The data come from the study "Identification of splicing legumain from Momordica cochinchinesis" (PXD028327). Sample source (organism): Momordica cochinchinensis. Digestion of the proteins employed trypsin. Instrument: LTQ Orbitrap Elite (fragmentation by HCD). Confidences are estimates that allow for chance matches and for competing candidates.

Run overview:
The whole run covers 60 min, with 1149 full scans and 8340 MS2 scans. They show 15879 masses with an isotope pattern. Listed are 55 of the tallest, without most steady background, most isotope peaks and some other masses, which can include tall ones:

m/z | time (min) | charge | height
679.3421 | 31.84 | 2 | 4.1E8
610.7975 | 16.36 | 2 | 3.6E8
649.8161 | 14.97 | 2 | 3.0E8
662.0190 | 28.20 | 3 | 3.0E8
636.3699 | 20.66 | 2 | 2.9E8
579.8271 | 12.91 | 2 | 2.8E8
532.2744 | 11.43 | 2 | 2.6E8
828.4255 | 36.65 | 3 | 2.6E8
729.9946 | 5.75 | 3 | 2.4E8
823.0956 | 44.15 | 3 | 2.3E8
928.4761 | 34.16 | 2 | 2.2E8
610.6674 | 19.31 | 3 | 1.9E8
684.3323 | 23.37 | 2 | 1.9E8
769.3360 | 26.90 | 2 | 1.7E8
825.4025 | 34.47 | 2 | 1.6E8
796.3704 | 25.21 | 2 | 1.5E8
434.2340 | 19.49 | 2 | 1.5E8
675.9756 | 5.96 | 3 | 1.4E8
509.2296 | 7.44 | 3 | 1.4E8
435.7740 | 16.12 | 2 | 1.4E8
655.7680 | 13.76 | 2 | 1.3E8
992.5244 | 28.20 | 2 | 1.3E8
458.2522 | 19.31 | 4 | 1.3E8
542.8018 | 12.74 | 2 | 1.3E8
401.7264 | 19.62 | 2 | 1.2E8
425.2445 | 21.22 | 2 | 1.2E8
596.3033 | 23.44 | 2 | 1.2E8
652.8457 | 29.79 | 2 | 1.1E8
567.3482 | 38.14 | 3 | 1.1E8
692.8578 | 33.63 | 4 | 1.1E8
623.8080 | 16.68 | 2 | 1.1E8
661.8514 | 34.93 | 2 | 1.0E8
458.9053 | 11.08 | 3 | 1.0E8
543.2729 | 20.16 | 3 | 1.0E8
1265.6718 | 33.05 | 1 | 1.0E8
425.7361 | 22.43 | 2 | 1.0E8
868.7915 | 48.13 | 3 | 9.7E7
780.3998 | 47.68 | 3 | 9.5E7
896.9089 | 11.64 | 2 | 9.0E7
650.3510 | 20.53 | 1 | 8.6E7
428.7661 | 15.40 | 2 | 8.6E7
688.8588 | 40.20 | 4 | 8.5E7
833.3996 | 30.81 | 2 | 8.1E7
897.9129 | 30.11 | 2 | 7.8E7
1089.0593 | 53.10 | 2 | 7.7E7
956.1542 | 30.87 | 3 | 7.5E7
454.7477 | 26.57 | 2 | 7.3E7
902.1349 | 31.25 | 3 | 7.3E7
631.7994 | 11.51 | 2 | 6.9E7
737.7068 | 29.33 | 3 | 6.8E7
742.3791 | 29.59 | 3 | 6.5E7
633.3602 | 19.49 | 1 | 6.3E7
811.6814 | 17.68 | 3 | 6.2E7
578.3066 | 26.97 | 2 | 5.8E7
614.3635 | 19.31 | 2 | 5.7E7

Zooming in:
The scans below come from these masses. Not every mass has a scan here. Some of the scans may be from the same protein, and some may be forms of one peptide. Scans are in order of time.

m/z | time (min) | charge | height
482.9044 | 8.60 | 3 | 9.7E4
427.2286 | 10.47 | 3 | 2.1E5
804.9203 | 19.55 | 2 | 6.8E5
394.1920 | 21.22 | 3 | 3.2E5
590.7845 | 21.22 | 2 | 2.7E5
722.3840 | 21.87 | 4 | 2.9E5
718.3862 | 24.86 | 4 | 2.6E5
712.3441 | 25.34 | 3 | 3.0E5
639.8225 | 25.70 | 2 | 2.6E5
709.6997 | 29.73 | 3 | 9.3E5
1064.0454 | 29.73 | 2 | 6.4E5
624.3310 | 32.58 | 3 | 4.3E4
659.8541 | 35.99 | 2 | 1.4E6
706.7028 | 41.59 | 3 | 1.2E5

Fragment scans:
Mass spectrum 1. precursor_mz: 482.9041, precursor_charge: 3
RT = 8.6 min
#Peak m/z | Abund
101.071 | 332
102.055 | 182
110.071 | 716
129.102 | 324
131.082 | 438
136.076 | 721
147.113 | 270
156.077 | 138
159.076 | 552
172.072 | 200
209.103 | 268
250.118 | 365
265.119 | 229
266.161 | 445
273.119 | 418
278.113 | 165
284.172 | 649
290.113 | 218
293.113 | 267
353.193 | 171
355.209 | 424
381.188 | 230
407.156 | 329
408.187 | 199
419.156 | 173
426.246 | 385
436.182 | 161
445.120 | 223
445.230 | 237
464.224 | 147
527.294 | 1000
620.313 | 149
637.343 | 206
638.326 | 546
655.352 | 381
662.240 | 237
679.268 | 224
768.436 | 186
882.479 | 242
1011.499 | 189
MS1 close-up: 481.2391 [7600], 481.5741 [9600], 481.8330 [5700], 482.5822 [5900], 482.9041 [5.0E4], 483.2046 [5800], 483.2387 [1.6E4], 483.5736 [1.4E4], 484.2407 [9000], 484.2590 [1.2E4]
Candidate: TGNYENLQTAAHK
Probability: 99%
Other candidates: nothing close
Fragment assignments: {"immonium Q": 101.071, "immonium E": 102.055, "immonium H": 110.071, "y1-H2O": 129.102, "a2": 131.082, "immonium Y": 136.076, "y1": 147.113, "b2": 159.076, "internal GN": 172.072, "internal AH": 209.103, "internal NY-CO": 250.118, "internal YE-CO": 265.119, "y2-H2O": 266.161, "b3": 273.119, "internal NY": 278.113, "y2": 284.172, "internal YE": 293.113, "y3": 355.209, "internal TAAH": 381.188, "internal NYE": 407.156, "a4": 408.187, "b4-NH3": 419.156, "y4": 426.246, "b4": 436.182, "y5": 527.294, "y6-H2O": 637.343, "y6-NH3": 638.326, "y6": 655.352, "b6-NH3": 662.240, "b6": 679.268, "y7": 768.436, "y8": 882.479}

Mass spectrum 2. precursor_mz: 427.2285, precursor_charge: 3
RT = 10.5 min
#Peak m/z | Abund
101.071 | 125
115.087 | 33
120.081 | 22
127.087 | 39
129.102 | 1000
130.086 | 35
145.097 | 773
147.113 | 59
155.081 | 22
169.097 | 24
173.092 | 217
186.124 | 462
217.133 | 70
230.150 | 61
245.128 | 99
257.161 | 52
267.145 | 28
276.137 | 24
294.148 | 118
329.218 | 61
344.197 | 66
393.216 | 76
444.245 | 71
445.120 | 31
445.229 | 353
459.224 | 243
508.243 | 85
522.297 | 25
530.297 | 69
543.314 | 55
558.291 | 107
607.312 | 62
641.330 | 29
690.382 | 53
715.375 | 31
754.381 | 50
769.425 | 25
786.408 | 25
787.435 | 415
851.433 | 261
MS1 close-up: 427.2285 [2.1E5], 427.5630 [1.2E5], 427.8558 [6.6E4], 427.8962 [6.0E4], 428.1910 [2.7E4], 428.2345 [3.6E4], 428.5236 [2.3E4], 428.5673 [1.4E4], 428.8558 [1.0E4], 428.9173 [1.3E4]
Candidate: TAAGKPFVDVM(ox)K
Probability: 99%
Other candidates: nothing close
Fragment assignments: {"immonium F": 120.081, "y1-H2O": 129.102, "y1-NH3": 130.086, "a2": 145.097, "y1": 147.113, "b2-H2O": 155.081, "b2": 173.092, "y2-CH4SO": 230.150, "internal AGK": 257.161, "y2-H2O": 276.137, "y2": 294.148, "y3-CH4SO": 329.218, "internal PFV": 344.197, "y3": 393.216, "y4-CH4SO": 444.245, "internal PFVD": 459.224, "y4": 508.243, "y5-CH4SO": 543.314, "internal PFVDV": 558.291, "y5": 607.312, "y6-CH4SO": 690.382, "y6": 754.381, "y7-CH4SO": 787.435, "y7": 851.433}

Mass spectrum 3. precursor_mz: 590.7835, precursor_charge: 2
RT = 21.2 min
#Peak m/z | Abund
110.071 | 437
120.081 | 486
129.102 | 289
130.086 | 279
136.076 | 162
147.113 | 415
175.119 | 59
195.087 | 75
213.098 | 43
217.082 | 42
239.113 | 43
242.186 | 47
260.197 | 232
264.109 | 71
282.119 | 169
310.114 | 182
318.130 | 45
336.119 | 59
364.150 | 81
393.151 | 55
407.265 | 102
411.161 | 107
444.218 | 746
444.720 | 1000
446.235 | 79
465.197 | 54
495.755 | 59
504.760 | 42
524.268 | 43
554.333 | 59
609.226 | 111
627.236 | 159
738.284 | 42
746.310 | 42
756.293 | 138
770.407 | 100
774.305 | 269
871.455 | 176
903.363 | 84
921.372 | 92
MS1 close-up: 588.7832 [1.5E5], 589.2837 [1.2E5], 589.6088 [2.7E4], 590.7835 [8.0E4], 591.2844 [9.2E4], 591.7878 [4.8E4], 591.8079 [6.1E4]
Candidate: N(deam)GHTSEFFLK
Probability: 99%
Other candidates: nothing close
Fragment assignments: {"immonium H": 110.071, "immonium F": 120.081, "y1-H2O": 129.102, "y1-NH3": 130.086, "y1": 147.113, "internal GH": 195.087, "internal SE": 217.082, "internal HT": 239.113, "y2-H2O": 242.186, "y2": 260.197, "a3": 282.119, "b3": 310.114, "internal TSE": 318.130, "internal SEF": 364.150, "b4-H2O": 393.151, "y3": 407.265, "b4": 411.161, "internal TSEF": 465.197, "y8-H2O++": 495.755, "y8++": 504.760, "y9-H2O++": 524.268, "y4": 554.333, "b6-H2O": 609.226, "b6": 627.236, "a7": 746.310, "b7-H2O": 756.293, "y6": 770.407, "b7": 774.305, "y7": 871.455, "b8-H2O": 903.363, "b8": 921.372}

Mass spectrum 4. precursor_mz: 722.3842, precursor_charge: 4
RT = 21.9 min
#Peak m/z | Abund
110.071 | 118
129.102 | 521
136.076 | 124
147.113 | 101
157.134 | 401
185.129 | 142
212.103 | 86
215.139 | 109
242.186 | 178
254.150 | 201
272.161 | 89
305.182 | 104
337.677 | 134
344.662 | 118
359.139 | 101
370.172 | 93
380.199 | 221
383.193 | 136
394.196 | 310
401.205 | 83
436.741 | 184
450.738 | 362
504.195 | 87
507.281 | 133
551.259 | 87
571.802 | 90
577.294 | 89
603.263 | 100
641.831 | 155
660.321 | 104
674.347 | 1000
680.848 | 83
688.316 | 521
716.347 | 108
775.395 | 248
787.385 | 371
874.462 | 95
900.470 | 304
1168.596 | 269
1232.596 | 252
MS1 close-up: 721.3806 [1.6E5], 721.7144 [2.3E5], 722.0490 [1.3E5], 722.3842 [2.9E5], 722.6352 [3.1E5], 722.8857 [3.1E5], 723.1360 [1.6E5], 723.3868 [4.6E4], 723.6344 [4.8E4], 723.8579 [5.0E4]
Candidate: ALNDHHVLLEGTLLKPNM(ox)VTPGSQSAK
Probability: 95%
Other candidates: nothing close
Fragment assignments: {"immonium H": 110.071, "y1-H2O": 129.102, "y1": 147.113, "a2": 157.134, "b2": 185.129, "internal PN": 212.103, "internal TL": 215.139, "internal LK": 242.186, "internal GTL-H2O": 254.150, "internal GTL": 272.161, "y3": 305.182, "y7++": 337.677, "b6++": 344.662, "internal PNM(ox)": 359.139, "internal PGSQ": 370.172, "b7++": 394.196, "internal LEGT": 401.205, "b8++": 450.738, "internal NDHH": 504.195, "b9++": 507.281, "b5": 551.259, "b10++": 571.802, "y6": 577.294, "b12-H2O++": 641.831, "a6": 660.321, "y7": 674.347, "y13++": 680.848, "b6": 688.316, "y8": 775.395, "b7": 787.385, "y9": 874.462, "b8": 900.470, "y12-CH4SO": 1168.596, "y12": 1232.596}

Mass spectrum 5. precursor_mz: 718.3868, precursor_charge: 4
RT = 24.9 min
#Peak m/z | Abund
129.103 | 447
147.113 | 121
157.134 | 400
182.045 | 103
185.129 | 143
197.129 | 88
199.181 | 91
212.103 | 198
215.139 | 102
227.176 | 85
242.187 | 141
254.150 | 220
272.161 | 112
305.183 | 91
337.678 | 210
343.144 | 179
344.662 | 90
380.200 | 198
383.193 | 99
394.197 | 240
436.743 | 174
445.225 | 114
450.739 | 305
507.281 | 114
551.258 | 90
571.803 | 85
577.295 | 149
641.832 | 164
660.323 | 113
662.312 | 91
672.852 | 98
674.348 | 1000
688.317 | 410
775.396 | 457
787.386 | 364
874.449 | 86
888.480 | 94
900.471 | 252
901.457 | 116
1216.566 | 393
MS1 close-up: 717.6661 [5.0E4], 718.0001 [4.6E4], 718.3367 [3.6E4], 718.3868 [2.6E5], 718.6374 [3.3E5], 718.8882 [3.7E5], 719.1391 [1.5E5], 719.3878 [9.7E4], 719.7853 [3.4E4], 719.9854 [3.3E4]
Relative to scan 4, the neutral mass is about 15.99 Da lighter. Recurring here: that scan's b9++, b10++, y1, y3, y6, y7, y7++ and y8. Moved by the same mass, divided by the ion's charge: scan 4's y13++ to 672.852.
Candidate: ALNDHHVLLEGTLLKPNMVTPGSQSAK
Probability: 99%
Other candidates: nothing close
Fragment assignments: {"y1-H2O": 129.103, "y1": 147.113, "a2": 157.134, "b2": 185.129, "internal TL-H2O": 197.129, "internal LL-CO": 199.181, "internal PN": 212.103, "internal TL": 215.139, "internal LL": 227.176, "internal LK": 242.187, "internal GTL-H2O": 254.150, "internal GTL": 272.161, "y3": 305.183, "y7++": 337.678, "internal PNM": 343.144, "b6++": 344.662, "b7++": 394.197, "b8++": 450.739, "b9++": 507.281, "b5": 551.258, "b10++": 571.803, "y6": 577.295, "b12-H2O++": 641.832, "a6": 660.323, "y13++": 672.852, "y7": 674.348, "b6": 688.317, "y8": 775.396, "b7": 787.386, "b8": 900.471}

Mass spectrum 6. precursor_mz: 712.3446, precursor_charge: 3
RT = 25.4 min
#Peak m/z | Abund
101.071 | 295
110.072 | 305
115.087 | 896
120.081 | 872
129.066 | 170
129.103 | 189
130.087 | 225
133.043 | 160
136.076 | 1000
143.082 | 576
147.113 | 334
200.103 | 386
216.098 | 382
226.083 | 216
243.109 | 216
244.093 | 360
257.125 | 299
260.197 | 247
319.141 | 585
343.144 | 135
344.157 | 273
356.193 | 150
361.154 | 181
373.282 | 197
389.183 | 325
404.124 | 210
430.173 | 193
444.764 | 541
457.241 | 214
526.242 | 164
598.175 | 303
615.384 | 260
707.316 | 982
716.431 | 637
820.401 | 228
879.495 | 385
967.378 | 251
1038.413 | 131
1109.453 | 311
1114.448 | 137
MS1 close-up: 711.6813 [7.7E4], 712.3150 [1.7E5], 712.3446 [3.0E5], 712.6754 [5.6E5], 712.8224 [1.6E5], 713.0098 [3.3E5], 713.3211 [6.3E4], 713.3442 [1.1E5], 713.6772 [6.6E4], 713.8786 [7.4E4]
Candidate: AAGAQIHNDDDFYTNQLIK with an M+1 precursor
Probability: 60%
Other candidates: AAGAQIHN(deam)DDDFYTNQLIK (20%); AAGAQ(deam)IHNDDDFYTNQLIK (5%)
Fragment assignments (top candidate): {"immonium Q": 101.071, "immonium H": 110.072, "a2": 115.087, "immonium F": 120.081, "internal AG": 129.066, "y1-H2O": 129.103, "y1-NH3": 130.087, "immonium Y": 136.076, "b2": 143.082, "y1": 147.113, "b3": 200.103, "internal TN": 216.098, "internal NQ": 243.109, "internal GAQ": 257.125, "y2": 260.197, "internal TNQ": 344.157, "internal NQL": 356.193, "y3": 373.282, "internal TNQL": 457.241, "y5": 615.384, "y6": 716.431, "y7": 879.495}

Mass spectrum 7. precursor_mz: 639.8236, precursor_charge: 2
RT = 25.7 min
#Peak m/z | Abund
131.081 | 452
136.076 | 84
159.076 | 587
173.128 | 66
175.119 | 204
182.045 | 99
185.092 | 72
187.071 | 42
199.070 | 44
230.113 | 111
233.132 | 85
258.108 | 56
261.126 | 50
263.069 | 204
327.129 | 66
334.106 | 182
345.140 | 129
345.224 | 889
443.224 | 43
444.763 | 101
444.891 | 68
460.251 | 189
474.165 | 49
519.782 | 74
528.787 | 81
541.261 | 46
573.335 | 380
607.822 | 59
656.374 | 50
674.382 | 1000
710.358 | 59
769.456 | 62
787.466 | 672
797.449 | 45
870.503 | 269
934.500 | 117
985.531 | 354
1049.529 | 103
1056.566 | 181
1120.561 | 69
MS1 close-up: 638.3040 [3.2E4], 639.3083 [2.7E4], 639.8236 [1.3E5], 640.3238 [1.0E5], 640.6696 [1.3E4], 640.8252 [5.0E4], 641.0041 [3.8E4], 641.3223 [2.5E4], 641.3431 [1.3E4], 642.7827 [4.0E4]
Candidate: SASDMLTLDGIR
Probability: 99%
Other candidates: nothing close
Fragment assignments: {"a2": 131.081, "b2": 159.076, "y1": 175.119, "internal SDM": 334.106, "y3": 345.224, "y4-NH3": 443.224, "y4": 460.251, "b5-H2O": 474.165, "y5": 573.335, "y6-H2O": 656.374, "y6": 674.382, "y7-H2O": 769.456, "y7": 787.466, "y10": 1120.561}

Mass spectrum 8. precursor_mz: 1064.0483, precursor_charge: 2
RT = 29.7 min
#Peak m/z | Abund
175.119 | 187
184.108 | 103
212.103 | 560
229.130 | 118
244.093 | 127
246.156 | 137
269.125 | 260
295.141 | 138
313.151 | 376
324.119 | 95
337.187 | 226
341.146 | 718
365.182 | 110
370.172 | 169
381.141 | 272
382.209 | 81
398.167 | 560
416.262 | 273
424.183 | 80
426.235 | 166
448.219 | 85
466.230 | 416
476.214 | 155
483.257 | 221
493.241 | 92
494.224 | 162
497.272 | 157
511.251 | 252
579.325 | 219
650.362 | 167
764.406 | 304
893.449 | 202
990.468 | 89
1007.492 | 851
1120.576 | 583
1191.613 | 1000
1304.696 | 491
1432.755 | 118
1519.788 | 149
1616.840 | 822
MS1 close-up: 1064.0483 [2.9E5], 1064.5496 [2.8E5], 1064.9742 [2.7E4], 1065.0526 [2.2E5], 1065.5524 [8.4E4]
Candidate: IGPNEPSQLAINENAYGLAR
Probability: 99%
Other candidates: nothing close
Fragment assignments: {"y1": 175.119, "internal PN-CO": 184.108, "internal PN": 212.103, "y2-NH3": 229.130, "internal NE": 244.093, "y2": 246.156, "internal GPN": 269.125, "internal PSQ-H2O": 295.141, "internal PSQ": 313.151, "internal PNE": 341.146, "b4-NH3": 365.182, "b4": 382.209, "internal GPNE": 398.167, "y4": 416.262, "internal PSQL": 426.235, "a5": 483.257, "b5-H2O": 493.241, "b5-NH3": 494.224, "internal PSQLA": 497.272, "b5": 511.251, "y5": 579.325, "y6": 650.362, "y7": 764.406, "y8": 893.449, "y9-NH3": 990.468, "y9": 1007.492, "y10": 1120.576, "y11": 1191.613, "y12": 1304.696, "y13": 1432.755, "y14": 1519.788, "y15": 1616.840}

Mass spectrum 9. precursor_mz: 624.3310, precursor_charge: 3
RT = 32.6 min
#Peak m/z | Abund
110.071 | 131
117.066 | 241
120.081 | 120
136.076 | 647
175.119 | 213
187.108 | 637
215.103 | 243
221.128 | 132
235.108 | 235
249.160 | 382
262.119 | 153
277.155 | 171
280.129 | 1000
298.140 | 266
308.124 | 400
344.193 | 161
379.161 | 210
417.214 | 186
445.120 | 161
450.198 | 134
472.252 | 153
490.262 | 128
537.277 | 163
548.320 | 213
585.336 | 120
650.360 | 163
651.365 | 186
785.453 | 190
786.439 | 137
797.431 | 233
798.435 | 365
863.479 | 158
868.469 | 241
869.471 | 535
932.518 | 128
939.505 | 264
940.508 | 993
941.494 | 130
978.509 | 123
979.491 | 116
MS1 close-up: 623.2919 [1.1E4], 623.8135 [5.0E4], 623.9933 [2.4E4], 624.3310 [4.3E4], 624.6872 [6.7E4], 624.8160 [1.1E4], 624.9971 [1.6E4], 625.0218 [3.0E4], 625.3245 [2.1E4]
Candidate: LYILDHHDALMPYLR with an M+1 precursor
Probability: 75%
Other candidates: nothing close
Fragment assignments: {"immonium H": 110.071, "immonium Y": 136.076, "y1": 175.119, "a2": 249.160, "b2": 277.155, "y4": 548.320, "y7": 863.479, "y8": 978.509}

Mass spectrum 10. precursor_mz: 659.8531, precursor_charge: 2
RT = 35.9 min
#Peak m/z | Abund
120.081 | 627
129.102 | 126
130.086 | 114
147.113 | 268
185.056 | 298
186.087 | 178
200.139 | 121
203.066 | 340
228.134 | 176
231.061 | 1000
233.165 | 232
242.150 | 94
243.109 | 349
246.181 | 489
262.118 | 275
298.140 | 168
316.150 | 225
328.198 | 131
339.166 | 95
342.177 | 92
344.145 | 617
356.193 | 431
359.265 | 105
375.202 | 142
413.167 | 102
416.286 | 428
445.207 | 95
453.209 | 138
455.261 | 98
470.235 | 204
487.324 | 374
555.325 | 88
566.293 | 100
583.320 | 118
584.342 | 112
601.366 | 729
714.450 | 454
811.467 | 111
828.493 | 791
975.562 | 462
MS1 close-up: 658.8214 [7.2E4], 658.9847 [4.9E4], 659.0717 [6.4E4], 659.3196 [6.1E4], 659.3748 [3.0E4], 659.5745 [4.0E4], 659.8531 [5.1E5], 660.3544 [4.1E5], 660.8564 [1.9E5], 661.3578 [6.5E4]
Candidate: DDLFNINAGIVK
Probability: 99%
Other candidates: nothing close
Fragment assignments: {"immonium F": 120.081, "y1-H2O": 129.102, "y1-NH3": 130.086, "y1": 147.113, "internal NA": 186.087, "internal NI-CO": 200.139, "a2": 203.066, "internal NI": 228.134, "b2": 231.061, "internal AGI": 242.150, "internal NAG": 243.109, "y2": 246.181, "internal FN": 262.118, "a3": 316.150, "internal NIN": 342.177, "b3": 344.145, "internal INAG": 356.193, "y3": 359.265, "internal LFN": 375.202, "y4": 416.286, "y5": 487.324, "y6-NH3": 584.342, "y6": 601.366, "y7": 714.450, "y8-NH3": 811.467, "y8": 828.493, "y9": 975.562}

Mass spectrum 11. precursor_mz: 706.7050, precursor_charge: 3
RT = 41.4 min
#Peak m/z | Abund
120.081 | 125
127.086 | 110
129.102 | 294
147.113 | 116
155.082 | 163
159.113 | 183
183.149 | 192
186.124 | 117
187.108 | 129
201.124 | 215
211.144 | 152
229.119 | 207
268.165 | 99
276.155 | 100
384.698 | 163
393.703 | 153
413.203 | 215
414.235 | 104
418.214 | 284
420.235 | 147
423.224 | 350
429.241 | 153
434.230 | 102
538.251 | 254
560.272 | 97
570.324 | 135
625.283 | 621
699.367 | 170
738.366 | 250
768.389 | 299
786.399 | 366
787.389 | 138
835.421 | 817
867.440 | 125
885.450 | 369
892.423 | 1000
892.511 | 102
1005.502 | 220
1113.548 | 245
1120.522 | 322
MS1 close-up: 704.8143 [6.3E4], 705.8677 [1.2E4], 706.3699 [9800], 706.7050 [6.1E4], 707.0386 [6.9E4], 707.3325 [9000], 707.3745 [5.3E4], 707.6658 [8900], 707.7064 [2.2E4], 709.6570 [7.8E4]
Candidate: LGKN(deam)GVESVLDLGPLSDFEK
Probability: 95%
Other candidates: nothing close
Fragment assignments: {"immonium F": 120.081, "internal GP-CO": 127.086, "y1-H2O": 129.102, "y1": 147.113, "internal GP": 155.082, "internal SV-CO": 159.113, "internal PL-CO": 183.149, "internal GK": 186.124, "internal SV": 187.108, "internal LS": 201.124, "internal PL": 211.144, "internal VE": 229.119, "internal LGP": 268.165, "y2": 276.155, "b8-H2O++": 384.698, "b8++": 393.703, "internal PLSD": 413.203, "b4": 414.235, "y7++": 418.214, "y3": 423.224, "b9-H2O++": 434.230, "y4": 538.251, "internal PLSDF": 560.272, "b6": 570.324, "y5": 625.283, "b7": 699.367, "y6": 738.366, "b8-H2O": 768.389, "b8": 786.399, "y7": 835.421}

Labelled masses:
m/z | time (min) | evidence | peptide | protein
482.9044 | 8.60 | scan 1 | TGNYENLQTAAHK | MAP30
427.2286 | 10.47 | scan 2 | TAAGKPFVDVM(ox)K | Fructose-bisphosphate aldolase (A0A6J1CS08)
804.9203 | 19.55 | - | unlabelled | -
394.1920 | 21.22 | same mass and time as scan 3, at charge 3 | N(deam)GHTSEFFLK | Lipoxygenase (A0A6J1DCL8)
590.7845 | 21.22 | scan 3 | N(deam)GHTSEFFLK | Lipoxygenase (A0A6J1DCL8)
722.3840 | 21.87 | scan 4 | ALNDHHVLLEGTLLKPNM(ox)VTPGSQSAK | Fructose-bisphosphate aldolase (A0A6J1CS08)
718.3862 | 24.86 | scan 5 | ALNDHHVLLEGTLLKPNMVTPGSQSAK | Fructose-bisphosphate aldolase (A0A6J1CS08)
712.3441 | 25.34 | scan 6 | AAGAQIHNDDDFYTNQLIK with an M+1 precursor (modification uncertain) | mannan endo-1,4-beta-mannosidase (A0A6J1CK63)
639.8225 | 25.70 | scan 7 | SASDMLTLDGIR | Chorismate mutase (A0A6J1CK71)
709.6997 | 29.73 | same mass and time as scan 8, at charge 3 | IGPNEPSQLAINENAYGLAR | a variant or close relative of Fructose-bisphosphate aldolase (A0A6J1CS08)
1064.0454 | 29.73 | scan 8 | IGPNEPSQLAINENAYGLAR | a variant or close relative of Fructose-bisphosphate aldolase (A0A6J1CS08)
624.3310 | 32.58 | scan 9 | LYILDHHDALMPYLR with an M+1 precursor (uncertain) | Lipoxygenase (A0A6J1DCL8), if the peptide is right
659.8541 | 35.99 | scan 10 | DDLFNINAGIVK | Malate dehydrogenase (A0A6J1CMN6)
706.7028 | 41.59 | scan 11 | LGKN(deam)GVESVLDLGPLSDFEK | Malate dehydrogenase (A0A6J1CMN6)

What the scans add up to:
- Scans 2, 4, 5 and 8: 3 peptides of Fructose-bisphosphate aldolase (LOC111013656, A0A6J1CS08, Momordica charantia) or of its close relatives.
- Scans 10 and 11: 2 peptides of Malate dehydrogenase (LOC111012865, A0A6J1CMN6, Momordica charantia). These scans cover residues 115-126 and 298-317 of its 341 residues.